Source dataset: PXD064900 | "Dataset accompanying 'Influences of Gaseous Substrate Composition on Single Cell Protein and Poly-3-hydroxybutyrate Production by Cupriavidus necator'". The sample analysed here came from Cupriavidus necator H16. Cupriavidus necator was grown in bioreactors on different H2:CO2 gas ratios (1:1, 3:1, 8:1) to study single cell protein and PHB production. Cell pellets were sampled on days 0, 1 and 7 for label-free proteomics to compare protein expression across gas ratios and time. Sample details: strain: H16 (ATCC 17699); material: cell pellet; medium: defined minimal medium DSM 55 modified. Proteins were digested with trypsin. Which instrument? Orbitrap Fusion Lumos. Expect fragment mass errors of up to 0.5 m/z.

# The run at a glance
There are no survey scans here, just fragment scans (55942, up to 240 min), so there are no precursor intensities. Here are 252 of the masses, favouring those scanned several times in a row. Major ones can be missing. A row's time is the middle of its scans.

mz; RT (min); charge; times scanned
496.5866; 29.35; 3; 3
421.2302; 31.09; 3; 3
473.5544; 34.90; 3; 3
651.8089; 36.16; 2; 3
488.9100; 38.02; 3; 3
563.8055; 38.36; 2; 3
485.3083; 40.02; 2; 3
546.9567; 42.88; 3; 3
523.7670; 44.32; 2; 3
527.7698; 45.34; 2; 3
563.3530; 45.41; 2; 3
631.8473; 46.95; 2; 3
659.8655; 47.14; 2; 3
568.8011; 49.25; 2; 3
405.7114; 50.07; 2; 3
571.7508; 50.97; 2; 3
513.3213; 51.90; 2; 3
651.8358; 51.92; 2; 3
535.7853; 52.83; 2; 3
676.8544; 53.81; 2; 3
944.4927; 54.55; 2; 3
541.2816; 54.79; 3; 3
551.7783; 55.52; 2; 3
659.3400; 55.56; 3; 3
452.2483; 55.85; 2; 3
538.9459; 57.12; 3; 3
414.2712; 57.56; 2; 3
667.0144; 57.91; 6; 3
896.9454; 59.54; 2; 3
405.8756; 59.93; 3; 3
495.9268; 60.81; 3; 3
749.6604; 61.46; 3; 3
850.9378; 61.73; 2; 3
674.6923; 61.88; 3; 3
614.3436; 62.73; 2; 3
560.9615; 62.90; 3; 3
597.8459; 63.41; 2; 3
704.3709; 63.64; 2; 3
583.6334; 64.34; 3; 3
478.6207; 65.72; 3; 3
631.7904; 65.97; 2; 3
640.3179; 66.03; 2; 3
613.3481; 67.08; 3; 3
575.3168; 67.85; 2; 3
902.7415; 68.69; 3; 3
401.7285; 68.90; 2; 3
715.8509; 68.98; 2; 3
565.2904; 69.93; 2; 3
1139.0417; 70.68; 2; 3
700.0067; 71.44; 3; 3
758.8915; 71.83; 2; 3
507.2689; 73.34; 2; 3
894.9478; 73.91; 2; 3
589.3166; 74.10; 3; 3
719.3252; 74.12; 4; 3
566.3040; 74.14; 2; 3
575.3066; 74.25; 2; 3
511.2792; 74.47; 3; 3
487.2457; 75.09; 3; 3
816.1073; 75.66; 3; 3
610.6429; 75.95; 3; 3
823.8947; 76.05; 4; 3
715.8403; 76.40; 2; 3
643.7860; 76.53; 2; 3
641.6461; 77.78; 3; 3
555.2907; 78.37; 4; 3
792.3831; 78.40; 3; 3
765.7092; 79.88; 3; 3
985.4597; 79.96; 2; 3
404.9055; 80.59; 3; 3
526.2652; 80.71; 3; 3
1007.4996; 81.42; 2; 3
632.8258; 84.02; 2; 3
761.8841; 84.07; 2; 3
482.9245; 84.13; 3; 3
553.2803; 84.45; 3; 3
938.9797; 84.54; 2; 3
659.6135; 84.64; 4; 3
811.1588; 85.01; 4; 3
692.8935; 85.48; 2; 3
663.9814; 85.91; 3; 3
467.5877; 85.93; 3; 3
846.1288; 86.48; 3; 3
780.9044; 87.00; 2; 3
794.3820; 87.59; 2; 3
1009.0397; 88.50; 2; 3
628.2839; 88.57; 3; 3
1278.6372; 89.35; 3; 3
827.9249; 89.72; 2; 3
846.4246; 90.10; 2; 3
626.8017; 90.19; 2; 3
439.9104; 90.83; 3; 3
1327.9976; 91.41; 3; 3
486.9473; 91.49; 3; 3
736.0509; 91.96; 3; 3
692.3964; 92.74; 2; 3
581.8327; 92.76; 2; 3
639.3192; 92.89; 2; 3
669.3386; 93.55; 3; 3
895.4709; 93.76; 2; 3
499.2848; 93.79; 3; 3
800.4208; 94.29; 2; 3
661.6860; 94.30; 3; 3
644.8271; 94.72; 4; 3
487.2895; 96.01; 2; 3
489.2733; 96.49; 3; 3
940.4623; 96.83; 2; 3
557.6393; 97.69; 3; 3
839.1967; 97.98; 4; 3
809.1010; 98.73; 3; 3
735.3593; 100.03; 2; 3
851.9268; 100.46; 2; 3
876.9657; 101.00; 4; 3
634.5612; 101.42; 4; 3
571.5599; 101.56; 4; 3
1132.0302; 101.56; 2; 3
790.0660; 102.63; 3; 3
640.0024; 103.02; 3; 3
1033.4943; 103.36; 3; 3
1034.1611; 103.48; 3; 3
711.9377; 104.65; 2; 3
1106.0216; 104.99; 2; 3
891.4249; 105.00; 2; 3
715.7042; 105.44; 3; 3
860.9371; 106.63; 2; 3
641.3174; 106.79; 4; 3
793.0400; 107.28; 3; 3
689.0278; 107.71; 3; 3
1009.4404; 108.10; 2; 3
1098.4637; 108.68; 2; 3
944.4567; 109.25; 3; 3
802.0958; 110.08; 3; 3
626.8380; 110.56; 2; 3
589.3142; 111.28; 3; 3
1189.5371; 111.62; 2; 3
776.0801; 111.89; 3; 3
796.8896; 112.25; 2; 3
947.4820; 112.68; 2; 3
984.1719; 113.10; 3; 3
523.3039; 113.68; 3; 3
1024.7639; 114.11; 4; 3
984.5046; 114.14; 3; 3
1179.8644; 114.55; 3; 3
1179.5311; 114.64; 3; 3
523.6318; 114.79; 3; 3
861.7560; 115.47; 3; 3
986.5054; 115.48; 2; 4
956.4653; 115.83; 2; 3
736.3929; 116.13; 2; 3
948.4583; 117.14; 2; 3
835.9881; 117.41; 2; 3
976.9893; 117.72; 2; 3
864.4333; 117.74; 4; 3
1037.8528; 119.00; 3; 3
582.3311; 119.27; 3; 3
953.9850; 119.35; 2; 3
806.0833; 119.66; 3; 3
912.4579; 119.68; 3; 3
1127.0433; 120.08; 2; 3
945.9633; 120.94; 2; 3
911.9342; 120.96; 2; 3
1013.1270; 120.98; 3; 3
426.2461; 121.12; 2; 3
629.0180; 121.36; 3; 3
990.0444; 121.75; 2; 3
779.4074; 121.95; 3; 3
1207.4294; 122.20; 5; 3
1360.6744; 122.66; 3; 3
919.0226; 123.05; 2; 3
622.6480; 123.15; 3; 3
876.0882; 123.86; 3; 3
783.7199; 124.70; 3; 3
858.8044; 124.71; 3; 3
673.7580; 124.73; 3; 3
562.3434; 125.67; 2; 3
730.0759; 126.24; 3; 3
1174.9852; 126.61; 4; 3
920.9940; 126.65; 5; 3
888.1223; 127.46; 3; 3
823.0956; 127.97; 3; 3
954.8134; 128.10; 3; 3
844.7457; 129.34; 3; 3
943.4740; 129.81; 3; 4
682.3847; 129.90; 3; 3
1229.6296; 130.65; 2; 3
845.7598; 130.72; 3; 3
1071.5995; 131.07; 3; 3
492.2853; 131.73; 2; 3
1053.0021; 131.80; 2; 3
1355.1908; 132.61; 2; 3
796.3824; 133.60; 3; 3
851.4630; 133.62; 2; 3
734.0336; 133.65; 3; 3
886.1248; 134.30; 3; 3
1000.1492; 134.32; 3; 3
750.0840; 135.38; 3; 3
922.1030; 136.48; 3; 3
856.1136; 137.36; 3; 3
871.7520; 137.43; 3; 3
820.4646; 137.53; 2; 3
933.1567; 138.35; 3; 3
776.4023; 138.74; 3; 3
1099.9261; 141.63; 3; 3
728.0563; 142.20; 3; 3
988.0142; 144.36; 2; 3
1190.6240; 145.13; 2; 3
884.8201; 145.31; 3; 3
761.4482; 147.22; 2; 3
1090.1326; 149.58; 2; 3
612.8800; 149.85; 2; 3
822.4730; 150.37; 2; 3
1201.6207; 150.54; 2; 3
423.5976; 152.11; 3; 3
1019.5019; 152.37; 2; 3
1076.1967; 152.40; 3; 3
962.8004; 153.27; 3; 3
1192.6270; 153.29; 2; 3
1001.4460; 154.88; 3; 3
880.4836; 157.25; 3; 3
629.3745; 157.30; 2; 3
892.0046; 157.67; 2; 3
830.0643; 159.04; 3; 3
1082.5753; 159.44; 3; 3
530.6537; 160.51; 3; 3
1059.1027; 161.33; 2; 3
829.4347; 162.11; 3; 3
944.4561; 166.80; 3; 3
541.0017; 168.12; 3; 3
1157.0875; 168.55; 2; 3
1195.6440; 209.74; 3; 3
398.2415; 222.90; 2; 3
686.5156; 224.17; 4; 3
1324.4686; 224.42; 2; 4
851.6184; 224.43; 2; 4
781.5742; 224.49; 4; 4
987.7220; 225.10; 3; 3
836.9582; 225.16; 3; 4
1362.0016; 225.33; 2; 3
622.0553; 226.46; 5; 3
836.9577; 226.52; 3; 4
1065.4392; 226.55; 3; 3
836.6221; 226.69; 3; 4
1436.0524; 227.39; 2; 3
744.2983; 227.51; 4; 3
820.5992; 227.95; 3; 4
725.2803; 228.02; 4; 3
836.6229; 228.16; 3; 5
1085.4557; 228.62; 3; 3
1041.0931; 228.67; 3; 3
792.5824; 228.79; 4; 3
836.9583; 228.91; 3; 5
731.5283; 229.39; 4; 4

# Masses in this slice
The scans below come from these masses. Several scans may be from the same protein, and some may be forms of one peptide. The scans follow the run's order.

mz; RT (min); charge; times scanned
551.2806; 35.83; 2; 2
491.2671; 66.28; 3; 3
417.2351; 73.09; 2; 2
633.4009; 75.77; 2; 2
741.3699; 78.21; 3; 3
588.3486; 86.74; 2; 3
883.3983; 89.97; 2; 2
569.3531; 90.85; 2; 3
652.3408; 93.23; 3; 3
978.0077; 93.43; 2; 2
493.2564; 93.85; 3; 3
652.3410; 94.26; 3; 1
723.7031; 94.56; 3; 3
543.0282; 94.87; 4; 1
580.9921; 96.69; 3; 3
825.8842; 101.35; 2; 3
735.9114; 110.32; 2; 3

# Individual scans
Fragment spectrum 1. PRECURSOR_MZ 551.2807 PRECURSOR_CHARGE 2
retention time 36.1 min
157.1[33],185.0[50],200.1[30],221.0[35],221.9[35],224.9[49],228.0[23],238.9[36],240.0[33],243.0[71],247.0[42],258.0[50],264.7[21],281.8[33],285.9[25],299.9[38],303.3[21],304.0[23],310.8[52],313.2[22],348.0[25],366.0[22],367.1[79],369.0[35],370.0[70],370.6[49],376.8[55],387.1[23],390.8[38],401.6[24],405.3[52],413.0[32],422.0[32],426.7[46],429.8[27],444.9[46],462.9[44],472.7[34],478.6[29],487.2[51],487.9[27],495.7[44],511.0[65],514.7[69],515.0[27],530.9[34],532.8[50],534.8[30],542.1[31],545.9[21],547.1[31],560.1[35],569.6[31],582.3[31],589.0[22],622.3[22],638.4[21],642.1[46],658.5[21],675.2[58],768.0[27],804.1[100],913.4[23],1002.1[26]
Matched peaks:
a2 or y1-H2O 157.1
b2 185.0
y2-H2O 285.9
y2 304.0
precursor-H2O++ 542.1
y4 547.1
y5 675.2
y6 804.1
ID: ALIEQDQER [fairly high]
From: Trigger factor (tig, Q0KBK5)

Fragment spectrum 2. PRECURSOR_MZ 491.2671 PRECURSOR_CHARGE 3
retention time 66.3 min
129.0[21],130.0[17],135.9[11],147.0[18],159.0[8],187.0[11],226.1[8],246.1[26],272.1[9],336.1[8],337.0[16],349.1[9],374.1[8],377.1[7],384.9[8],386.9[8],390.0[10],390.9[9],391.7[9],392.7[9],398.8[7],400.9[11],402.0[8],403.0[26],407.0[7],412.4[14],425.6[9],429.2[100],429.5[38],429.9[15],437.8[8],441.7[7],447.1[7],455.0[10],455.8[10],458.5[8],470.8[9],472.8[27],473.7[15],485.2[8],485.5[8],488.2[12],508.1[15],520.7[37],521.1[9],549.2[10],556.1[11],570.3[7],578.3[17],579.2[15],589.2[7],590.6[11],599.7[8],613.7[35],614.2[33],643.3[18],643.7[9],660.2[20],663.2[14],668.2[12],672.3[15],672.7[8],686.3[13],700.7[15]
Matched peaks:
y1-H2O 129.0
y1 147.0
a2 159.0
b2 187.0
y2 246.1
a3 272.1
y10+++ 429.2
precursor-H2O+++ 485.5
b9++ 549.2
b10++ 613.7
y10++ or y5-NH3 643.3
y5 660.2
b11++ 663.2
y11++ 700.7
ID: ADIRENLEREVK [high]
From: Trigger factor (tig, Q0KBK5)

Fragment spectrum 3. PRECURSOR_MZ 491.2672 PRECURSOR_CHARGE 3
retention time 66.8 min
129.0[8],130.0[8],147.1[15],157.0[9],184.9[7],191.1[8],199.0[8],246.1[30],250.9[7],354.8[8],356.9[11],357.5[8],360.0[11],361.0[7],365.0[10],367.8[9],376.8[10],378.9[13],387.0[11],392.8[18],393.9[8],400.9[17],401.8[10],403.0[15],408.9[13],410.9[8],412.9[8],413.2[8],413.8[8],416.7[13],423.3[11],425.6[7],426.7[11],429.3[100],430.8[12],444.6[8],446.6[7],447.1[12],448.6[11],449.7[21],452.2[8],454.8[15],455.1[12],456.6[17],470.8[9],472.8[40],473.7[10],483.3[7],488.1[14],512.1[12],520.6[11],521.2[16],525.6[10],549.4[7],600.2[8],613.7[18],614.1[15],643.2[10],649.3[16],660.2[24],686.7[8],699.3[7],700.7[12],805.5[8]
The same precursor as scan 2. The peaks in common include that scan's b9++, b10++, y1, y2, y5 and y10+++.
Matched peaks:
y1-H2O 129.0
y1 147.1
y2 246.1
y10+++ 429.3
y7++ 444.6
b9++ 549.4
b10++ 614.1
y10++ or y5-NH3 643.2
y5 660.2
b6 699.3
ID: ADIRENLEREVK [high]
From: Trigger factor (tig, Q0KBK5)

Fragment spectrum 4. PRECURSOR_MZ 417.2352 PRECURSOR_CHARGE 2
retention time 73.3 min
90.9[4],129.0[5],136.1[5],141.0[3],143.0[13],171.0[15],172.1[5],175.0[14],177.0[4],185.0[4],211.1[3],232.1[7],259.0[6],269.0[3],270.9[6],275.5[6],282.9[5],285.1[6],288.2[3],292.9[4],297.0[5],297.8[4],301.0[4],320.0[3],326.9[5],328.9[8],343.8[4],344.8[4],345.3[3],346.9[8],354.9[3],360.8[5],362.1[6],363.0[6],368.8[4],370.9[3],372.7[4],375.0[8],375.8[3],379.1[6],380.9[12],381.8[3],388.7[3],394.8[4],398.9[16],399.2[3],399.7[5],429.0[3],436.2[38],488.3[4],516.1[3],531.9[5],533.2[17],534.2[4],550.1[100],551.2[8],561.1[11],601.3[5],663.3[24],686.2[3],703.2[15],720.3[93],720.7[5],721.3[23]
Matched peaks:
a2 143.0
b2 171.0
y1 175.0
y2 232.1
y3-NH3 362.1
y3 379.1
y4 436.2
y5-NH3 533.2
y5-NH3 isotope 534.2
y5 550.1
y5 isotope 551.2
y6 663.3
y7-NH3 703.2
y7 720.3
ID: IGINGFGR [high]
From: Glyceraldehyde-3-phosphate dehydrogenase (gapA, Q0K700)

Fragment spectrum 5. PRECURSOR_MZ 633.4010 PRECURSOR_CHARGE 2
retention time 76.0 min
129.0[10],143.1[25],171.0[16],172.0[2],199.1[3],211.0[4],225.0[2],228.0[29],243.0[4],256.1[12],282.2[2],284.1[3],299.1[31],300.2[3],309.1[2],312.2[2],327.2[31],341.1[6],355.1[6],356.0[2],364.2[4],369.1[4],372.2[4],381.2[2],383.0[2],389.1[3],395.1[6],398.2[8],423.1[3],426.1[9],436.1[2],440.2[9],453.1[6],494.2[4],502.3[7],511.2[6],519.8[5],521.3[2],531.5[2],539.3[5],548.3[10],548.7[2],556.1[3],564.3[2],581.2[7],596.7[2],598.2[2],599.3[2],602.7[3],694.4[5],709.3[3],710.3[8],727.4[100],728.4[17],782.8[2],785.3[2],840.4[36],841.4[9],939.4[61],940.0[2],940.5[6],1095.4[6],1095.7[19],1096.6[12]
Matched peaks:
y1-H2O 129.0
a2 143.1
b2 171.0
b3 228.0
a4 299.1
b4-H2O 309.1
b4 327.2
y6++ 364.2
y3-NH3 372.2
y3 389.1
a5 398.2
b5 426.1
y4 502.3
y9++ 519.8
b6-H2O 521.3
b6 539.3
y10++ 548.3
y6-H2O 709.3
y6-NH3 710.3
y6 727.4
y6 isotope 728.4
y7 840.4
y7 isotope 841.4
y8 939.4
y10 1095.7
y10 isotope 1096.6
ID: AVGVVIPQLNKK [high]
From: Glyceraldehyde-3-phosphate dehydrogenase (gapA, Q0K700)

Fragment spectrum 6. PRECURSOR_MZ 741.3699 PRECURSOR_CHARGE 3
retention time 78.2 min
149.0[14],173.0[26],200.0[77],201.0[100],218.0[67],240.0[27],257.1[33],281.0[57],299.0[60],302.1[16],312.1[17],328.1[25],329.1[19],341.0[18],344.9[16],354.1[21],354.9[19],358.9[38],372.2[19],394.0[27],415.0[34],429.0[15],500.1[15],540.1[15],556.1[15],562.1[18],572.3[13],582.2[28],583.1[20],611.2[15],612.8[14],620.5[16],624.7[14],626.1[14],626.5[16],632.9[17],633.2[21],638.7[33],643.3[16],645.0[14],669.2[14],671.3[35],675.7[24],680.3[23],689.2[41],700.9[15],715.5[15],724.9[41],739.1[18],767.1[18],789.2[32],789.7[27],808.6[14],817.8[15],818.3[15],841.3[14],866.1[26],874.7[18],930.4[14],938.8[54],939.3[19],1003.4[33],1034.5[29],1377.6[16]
Matched peaks:
a2 173.0
y2-H2O 200.0
b2 201.0
y2 218.0
y3-H2O 328.1
b5 572.3
b10++ 582.2
b17+++ 626.5
b11++ 638.7
a6 643.3
y6 645.0
b6 671.3
b12-H2O++ 680.3
b12++ 689.2
b13++ 724.9
b14++ 789.2
b15++ 818.3
b16-H2O++ 866.1
b16++ 874.7
b17++ 938.8
b18++ 1003.4
b9 1034.5
b12 1377.6
ID: VTDKKVSFEELTAEGNQQQA [high]
From: Trigger factor (tig, Q0KBK5)

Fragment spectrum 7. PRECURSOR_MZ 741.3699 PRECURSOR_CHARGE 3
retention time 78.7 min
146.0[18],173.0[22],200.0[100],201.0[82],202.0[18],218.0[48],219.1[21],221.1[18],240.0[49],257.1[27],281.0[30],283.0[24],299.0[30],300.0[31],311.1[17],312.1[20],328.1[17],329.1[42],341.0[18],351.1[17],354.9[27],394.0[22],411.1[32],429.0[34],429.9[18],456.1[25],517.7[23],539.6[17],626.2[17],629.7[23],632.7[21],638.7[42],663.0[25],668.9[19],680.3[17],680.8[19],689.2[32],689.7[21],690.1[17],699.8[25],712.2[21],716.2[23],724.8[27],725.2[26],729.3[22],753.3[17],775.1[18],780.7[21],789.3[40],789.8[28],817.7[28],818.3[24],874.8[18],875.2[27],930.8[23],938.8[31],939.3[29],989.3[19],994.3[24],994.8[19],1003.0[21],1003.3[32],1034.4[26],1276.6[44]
The same precursor as scan 6. Recurring here: scan 6's b11++, b12++, b13++, b14++, b16++, b17++, b18++ and y2.
Matched peaks:
a2 173.0
y2-H2O 200.0
y2 218.0
y3-H2O 328.1
y3-NH3 329.1
y4-H2O 456.1
b9++ 517.7
b11++ 638.7
b12-H2O++ 680.3
b12++ 689.2
b13++ 724.8
b14++ 789.3
b15++ 817.7
b16++ 875.2
b17++ 938.8
b18++ 1003.3
b9 1034.4
b11 1276.6
ID: VTDKKVSFEELTAEGNQQQA [high]
From: Trigger factor (tig, Q0KBK5)

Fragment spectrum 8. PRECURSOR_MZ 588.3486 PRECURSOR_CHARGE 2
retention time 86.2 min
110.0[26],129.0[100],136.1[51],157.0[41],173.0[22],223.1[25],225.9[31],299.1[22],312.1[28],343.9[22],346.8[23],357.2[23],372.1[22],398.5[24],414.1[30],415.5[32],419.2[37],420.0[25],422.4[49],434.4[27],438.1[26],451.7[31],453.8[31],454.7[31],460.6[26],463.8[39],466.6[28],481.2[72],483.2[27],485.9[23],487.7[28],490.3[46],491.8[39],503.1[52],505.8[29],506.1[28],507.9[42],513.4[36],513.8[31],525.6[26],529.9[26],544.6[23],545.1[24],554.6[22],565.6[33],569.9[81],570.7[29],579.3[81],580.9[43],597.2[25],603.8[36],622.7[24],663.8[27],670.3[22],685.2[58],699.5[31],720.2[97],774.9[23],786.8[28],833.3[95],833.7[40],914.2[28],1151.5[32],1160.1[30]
Matched peaks:
y1-H2O 157.0
b4-H2O 438.1
y9++ 481.2
b5 513.4
precursor-H2O++ 579.3
y7 720.2
y8 833.3
ID: TIKIGINGFGR [fairly high]
From: Glyceraldehyde-3-phosphate dehydrogenase (gapA, Q0K700)

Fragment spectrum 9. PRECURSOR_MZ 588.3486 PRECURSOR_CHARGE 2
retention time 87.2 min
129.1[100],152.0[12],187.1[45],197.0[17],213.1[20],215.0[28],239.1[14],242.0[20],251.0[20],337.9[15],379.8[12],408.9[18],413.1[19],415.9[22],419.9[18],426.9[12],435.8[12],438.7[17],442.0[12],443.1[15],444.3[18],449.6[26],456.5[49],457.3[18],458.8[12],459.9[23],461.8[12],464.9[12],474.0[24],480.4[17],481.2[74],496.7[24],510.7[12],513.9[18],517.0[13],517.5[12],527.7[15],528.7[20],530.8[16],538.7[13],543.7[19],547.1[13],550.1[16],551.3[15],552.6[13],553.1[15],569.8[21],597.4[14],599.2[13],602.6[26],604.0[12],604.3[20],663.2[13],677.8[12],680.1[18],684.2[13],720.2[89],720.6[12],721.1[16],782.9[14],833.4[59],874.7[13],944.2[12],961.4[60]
The same precursor as scan 8. Recurring here: that scan's y7, y8 and y9++.
Matched peaks:
a2 187.1
b2-H2O 197.0
b2 215.0
y9++ 481.2
y5 550.1
y6 663.2
y7 720.2
y8 833.4
y9 961.4
ID: TIKIGINGFGR [high]
From: Glyceraldehyde-3-phosphate dehydrogenase (gapA, Q0K700)

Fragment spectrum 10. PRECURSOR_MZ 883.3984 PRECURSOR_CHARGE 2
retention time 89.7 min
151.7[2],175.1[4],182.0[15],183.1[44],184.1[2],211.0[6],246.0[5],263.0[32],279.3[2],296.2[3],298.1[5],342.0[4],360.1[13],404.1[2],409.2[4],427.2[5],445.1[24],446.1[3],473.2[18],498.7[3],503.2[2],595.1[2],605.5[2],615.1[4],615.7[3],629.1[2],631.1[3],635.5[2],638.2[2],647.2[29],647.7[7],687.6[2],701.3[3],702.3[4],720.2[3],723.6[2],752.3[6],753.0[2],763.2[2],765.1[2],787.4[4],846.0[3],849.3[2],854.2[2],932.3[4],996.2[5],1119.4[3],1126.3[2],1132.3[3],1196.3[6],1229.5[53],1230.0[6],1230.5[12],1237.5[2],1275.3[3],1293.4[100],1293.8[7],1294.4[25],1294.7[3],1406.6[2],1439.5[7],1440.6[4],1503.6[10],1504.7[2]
Matched peaks:
y1 175.1
b2 263.0
b3-H2O 342.0
b3 360.1
a4 445.1
b4 473.2
y8++ 498.7
y4 503.2
y5 631.1
y11++ 647.2
y6 702.3
y7 849.3
y8 996.2
y10 1196.3
y11 1293.4
y13 1503.6
y13 isotope 1504.7
ID: DM[Oxidation]PIPAEM[Oxidation]FAQQAER [high]
From: Trigger factor (tig, Q0KBK5)

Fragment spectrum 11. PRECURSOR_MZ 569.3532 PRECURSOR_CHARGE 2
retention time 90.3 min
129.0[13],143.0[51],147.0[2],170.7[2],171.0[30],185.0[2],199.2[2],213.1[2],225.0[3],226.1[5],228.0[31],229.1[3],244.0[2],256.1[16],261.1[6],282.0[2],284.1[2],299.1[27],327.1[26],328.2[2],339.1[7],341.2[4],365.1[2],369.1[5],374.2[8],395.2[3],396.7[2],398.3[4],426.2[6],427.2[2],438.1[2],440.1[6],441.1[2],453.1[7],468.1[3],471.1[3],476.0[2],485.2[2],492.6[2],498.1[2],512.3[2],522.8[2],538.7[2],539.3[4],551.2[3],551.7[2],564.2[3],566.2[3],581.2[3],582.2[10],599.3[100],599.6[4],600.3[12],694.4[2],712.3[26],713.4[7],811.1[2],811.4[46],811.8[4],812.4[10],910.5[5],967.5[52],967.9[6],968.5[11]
Relative to scan 5, this peptide measures about 128.10 Da lighter. Shared peaks include that scan's b2, b3, b4, b5 and b6. Moved by the same mass: scan 5's y3 to 261.1 (y2 here), y4 to 374.2 (y3 here), y6 to 599.3 (y5 here), y7 to 712.3 (y6 here), y8 to 811.4 (y7 here).
Matched peaks:
y1-H2O 129.0
a2 143.0
y1 147.0
b2 171.0
b3 228.0
y2 261.1
a4 299.1
b4 327.1
y3 374.2
b5 426.2
b5 isotope 427.2
b6 539.3
y5-NH3 582.2
y5 599.3
y6 712.3
y6 isotope 713.4
y7 811.4
y8 910.5
y9 967.5
ID: AVGVVIPQLNK [high]
From: Glyceraldehyde-3-phosphate dehydrogenase (gapA, Q0K700)

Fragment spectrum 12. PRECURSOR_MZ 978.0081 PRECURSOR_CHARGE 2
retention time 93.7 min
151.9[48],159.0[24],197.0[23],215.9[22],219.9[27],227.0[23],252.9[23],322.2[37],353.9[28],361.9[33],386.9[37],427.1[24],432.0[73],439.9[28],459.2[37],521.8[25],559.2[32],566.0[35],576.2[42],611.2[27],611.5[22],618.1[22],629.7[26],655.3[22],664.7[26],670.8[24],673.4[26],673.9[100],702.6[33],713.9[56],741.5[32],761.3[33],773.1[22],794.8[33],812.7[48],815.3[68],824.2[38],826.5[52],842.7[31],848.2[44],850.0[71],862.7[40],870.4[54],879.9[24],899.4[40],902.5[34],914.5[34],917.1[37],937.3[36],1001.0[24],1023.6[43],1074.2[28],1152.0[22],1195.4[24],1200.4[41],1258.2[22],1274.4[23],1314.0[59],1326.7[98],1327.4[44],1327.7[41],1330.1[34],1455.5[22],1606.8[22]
Matched peaks:
b2 159.0
y3 432.0
b11++ 576.2
b6-H2O 611.2
b15++ 826.5
y15++ or y7-H2O 899.4
y7 917.1
y11 1326.7
ID: ASELEVPKALIEQDQER [fairly high]
From: Trigger factor (tig, Q0KBK5)

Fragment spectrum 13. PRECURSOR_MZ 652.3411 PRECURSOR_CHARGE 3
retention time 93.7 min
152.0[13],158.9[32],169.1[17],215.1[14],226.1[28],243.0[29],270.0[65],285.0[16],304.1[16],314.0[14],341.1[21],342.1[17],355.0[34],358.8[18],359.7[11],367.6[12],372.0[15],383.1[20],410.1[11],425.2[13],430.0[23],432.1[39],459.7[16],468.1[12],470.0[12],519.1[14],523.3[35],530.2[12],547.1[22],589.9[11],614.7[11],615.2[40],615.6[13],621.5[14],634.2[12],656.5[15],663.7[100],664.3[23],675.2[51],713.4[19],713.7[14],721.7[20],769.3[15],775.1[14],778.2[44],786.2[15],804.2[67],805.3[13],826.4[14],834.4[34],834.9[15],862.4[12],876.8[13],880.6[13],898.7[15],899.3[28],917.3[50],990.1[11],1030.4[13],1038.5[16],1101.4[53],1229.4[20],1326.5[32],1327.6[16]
The same neutral mass as scan 12, in a different charge state and at about the same time. Recurring here: scan 12's b2, b15++, y3, y7 and y11.
Matched peaks:
b2 158.9
b3-H2O 270.0
y2 304.1
b4-H2O 383.1
y3 432.1
b5 530.2
y4 547.1
y10++ 615.2
y11++ 663.7
y5 675.2
y12++ 713.4
y13++ 778.2
y6-H2O 786.2
y6 804.2
y6 isotope 805.3
b15++ 826.4
y14++ 834.4
y15++ 898.7
y7 917.3
y8 1030.4
b10 1038.5
y9 1101.4
y10 1229.4
y11 1326.5
y11 isotope 1327.6
ID: ASELEVPKALIEQDQER [high]
From: Trigger factor (tig, Q0KBK5)

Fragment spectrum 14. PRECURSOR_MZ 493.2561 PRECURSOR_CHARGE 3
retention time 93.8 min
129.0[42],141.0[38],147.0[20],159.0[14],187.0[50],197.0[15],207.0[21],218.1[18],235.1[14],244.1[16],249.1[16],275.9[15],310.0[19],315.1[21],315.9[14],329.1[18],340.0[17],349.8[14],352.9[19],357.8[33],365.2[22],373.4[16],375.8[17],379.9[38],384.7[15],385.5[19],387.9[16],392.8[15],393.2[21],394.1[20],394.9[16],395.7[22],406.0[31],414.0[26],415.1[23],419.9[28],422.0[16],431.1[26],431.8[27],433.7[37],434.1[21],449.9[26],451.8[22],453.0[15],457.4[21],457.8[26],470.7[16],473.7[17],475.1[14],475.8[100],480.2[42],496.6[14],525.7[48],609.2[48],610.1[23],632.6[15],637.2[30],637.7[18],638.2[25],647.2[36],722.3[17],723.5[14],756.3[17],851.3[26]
Matched peaks:
y1-H2O 129.0
y1 147.0
a2 159.0
b2 187.0
y2 218.1
b3 315.1
y3 365.2
y4 480.2
y9++ 525.7
y5 609.2
y5 isotope 610.1
y6 722.3
b7 756.3
y7 851.3
ID: ADQIKAEIEDFAK [high]
From: Trigger factor (tig, Q0KBK5)

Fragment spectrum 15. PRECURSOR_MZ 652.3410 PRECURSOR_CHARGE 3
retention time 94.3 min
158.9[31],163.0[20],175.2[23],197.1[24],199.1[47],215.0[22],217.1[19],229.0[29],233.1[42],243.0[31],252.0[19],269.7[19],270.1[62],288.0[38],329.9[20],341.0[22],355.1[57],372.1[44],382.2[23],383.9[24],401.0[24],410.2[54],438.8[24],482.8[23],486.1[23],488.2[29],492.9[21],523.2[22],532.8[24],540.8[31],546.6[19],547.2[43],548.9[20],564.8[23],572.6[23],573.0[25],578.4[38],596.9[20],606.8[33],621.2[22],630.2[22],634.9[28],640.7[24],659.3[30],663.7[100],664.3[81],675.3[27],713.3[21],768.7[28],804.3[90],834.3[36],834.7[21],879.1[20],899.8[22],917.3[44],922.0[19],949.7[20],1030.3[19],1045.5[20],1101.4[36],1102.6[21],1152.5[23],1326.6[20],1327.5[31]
Same precursor as scan 13. The peaks in common include that scan's y6, y7, y8, y9, y11, y11++, y12++ and y14++.
Matched peaks:
b2 158.9
y1 175.2
b3-H2O 270.1
b3 288.0
b4 401.0
y4 547.2
b12++ 640.7
y11++ 663.7
y5 675.3
y12++ 713.3
y6 804.3
y14++ 834.3
y7 917.3
y8 1030.3
y9 1101.4
y9 isotope 1102.6
y11 1326.6
ID: ASELEVPKALIEQDQER [high]
From: Trigger factor (tig, Q0KBK5)

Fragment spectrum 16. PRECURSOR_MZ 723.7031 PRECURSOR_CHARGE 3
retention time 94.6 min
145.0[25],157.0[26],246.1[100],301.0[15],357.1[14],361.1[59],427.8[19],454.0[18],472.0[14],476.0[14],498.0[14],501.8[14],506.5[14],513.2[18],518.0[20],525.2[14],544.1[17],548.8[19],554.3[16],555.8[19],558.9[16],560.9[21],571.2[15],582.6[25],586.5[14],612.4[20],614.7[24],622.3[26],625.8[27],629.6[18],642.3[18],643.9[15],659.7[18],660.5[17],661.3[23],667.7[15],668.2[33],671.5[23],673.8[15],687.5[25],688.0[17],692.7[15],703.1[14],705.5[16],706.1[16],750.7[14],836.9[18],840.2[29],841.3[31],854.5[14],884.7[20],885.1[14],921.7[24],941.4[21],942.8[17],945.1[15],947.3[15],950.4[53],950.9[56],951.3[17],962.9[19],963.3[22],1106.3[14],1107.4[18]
Matched peaks:
b2 157.0
y2 246.1
y3 361.1
y10++ 554.3
y15+++ 560.9
y12++ 668.2
y17++ 950.9
b9 963.3
y10 1107.4
ID: GVLGYTEDKVVATDFRGDAR [fairly high]
From: Glyceraldehyde-3-phosphate dehydrogenase (gapA, Q0K700)

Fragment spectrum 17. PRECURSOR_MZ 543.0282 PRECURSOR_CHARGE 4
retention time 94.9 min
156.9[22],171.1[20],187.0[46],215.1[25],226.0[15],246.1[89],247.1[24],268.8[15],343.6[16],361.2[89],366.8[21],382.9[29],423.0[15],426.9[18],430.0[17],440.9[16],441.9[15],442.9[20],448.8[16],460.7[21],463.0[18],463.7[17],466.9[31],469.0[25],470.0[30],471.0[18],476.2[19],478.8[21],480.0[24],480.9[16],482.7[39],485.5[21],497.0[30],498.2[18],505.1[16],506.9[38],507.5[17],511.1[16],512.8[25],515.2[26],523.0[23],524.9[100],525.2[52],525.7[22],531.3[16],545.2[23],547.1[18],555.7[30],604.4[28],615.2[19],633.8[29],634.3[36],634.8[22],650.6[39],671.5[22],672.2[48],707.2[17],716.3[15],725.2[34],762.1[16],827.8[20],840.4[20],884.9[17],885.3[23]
Matched peaks:
y2 246.1
y3 361.2
b9++ 482.7
y17+++ 634.3
y13++ or b14++ 725.2
y15++ 840.4
ID: GVLGYTEDKVVATDFRGDAR [fairly high]
From: Glyceraldehyde-3-phosphate dehydrogenase (gapA, Q0K700)

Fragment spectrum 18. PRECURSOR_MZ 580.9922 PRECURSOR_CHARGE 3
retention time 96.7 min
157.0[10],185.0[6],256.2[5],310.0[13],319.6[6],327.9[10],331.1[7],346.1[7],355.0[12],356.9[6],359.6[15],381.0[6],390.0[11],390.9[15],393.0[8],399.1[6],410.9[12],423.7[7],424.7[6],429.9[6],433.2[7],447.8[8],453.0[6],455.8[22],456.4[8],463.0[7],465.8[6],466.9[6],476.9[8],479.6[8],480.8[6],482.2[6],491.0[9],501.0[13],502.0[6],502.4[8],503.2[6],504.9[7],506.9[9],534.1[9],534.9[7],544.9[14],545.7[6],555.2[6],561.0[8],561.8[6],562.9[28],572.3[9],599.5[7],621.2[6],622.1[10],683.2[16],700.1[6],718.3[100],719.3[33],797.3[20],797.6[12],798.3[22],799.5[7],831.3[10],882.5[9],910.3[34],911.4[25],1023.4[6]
Matched peaks:
b4-H2O 310.0
b4 327.9
y4 346.1
y8++ 359.6
b8++ 399.1
b9++ 455.8
y6 534.1
b11++ 561.0
y7 621.2
b7 683.2
y8-H2O 700.1
y8 718.3
y8 isotope 719.3
b8 797.3
b17++ 798.3
y9 831.3
b9 910.3
b10 1023.4
ID: GGRGILENIIPSSTGAAK [high]
From: Glyceraldehyde-3-phosphate dehydrogenase (gapA, Q0K700)

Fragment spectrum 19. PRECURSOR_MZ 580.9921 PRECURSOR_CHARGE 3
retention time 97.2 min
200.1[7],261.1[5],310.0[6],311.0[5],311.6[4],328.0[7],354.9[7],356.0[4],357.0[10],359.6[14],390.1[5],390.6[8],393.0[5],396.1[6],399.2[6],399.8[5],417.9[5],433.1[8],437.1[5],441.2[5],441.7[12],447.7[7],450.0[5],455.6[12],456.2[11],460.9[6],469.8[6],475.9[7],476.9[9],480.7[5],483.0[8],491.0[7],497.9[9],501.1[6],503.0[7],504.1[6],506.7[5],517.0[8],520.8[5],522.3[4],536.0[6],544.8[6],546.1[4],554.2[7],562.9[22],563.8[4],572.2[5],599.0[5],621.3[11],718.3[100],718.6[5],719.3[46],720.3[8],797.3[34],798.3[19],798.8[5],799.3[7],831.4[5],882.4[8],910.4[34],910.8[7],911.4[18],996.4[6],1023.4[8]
Same precursor as scan 18. Recurring here: scan 18's b8, b9, b9++, b10, y7, y8, y8++ and y9.
Matched peaks:
y2-H2O 200.1
b4 328.0
y8++ 359.6
b5 441.2
b9++ 455.6
b6 554.2
y7 621.3
y8 718.3
b8 797.3
b8 isotope 798.3
y9 831.4
b9 910.4
b10 1023.4
ID: GGRGILENIIPSSTGAAK [high]
From: Glyceraldehyde-3-phosphate dehydrogenase (gapA, Q0K700)

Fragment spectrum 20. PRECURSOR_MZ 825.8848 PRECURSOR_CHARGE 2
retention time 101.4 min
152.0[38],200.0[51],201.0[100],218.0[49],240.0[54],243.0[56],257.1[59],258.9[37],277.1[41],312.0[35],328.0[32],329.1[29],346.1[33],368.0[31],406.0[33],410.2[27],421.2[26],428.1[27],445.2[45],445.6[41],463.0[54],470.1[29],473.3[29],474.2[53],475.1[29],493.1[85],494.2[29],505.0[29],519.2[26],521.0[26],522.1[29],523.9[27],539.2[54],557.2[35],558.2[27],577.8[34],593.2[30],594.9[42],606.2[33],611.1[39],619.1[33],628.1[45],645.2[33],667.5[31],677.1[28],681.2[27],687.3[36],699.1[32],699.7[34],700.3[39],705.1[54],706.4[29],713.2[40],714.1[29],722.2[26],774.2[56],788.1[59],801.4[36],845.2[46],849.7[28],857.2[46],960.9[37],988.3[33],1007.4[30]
Against scan 6, the neutral mass is about 571.33 Da lighter. Recurring here: scan 6's y2 and y6. Shifted by that mass: that scan's b9 to 463.0 (b4 here).
Matched peaks:
y2-H2O 200.0
y2 218.0
y3-H2O 328.0
y3 346.1
b4 463.0
y4 474.2
y6 645.2
a6 677.1
b6 705.1
y7 774.2
y8 845.2
b9-H2O 988.3
ID: VSFEELTAEGNQQQA [high]
From: Trigger factor (tig, Q0KBK5)

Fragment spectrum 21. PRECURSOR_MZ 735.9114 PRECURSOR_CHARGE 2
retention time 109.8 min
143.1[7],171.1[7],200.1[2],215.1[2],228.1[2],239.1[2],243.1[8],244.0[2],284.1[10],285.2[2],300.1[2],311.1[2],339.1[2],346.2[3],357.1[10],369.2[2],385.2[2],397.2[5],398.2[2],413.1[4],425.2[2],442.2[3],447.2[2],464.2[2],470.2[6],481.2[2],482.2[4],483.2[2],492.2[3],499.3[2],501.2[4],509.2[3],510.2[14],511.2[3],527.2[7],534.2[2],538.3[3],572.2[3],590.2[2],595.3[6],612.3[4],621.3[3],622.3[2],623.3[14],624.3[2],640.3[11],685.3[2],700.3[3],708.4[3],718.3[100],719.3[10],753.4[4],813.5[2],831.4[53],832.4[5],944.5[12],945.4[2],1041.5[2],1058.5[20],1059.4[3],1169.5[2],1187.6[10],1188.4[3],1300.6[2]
Compared with scan 19, the neutral mass is about 270.15 Da lighter. Shared peaks include scan 19's y7, y8 and y9. Shifted by that mass: that scan's b5 to 171.1 (b2 here), b6 to 284.1 (b3 here), b8 to 527.2 (b5 here), b9 to 640.3 (b6 here), b10 to 753.4 (b7 here).
Matched peaks:
a2 143.1
b2 171.1
y2-H2O 200.1
b3 284.1
y4 346.2
a4 385.2
b4 413.1
y5 447.2
a5 499.3
b5-H2O 509.2
b5-NH3 510.2
b5-NH3 isotope 511.2
b5 527.2
y6 534.2
a6 612.3
y7 621.3
b6-NH3 623.3
b6-NH3 isotope 624.3
b6 640.3
y8-H2O 700.3
y8 718.3
y8 isotope 719.3
b7 753.4
y9 831.4
y10 944.5
y10 isotope 945.4
y11 1058.5
y11 isotope 1059.4
y12-H2O 1169.5
y12 1187.6
y12 isotope 1188.4
y13 1300.6
ID: GILENIIPSSTGAAK [high]
From: Glyceraldehyde-3-phosphate dehydrogenase (gapA, Q0K700)

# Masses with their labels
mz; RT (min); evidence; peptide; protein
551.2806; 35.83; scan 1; ALIEQDQER; tig
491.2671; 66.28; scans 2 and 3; ADIRENLEREVK; tig
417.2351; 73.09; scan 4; IGINGFGR; gapA
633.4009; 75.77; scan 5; AVGVVIPQLNKK; gapA
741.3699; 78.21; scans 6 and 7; VTDKKVSFEELTAEGNQQQA; tig
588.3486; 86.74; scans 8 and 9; TIKIGINGFGR; gapA
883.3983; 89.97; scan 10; DM[Oxidation]PIPAEM[Oxidation]FAQQAER; tig
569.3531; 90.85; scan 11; AVGVVIPQLNK; gapA
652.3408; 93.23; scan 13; ASELEVPKALIEQDQER; tig
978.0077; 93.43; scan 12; ASELEVPKALIEQDQER; tig
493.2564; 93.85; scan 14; ADQIKAEIEDFAK; tig
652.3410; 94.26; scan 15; ASELEVPKALIEQDQER; tig
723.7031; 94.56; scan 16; GVLGYTEDKVVATDFRGDAR; gapA
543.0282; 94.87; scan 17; GVLGYTEDKVVATDFRGDAR; gapA
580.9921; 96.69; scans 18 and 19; GGRGILENIIPSSTGAAK; gapA
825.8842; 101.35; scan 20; VSFEELTAEGNQQQA; tig
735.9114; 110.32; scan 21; GILENIIPSSTGAAK; gapA

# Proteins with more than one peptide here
- Scans 1, 2, 3, 6, 7, 10, 12, 13, 14, 15 and 20: 7 peptides of Trigger factor (tig, Q0KBK5). These scans cover residues 280-291, 309-325, 344-358, 379-391 and 432-451 of its 451 residues.
- Scans 4, 5, 8, 9, 11, 16, 17, 18, 19 and 21: 7 peptides of Glyceraldehyde-3-phosphate dehydrogenase (gapA, Q0K700). These scans cover residues 2-12, 197-226 and 271-290 of its 332 residues.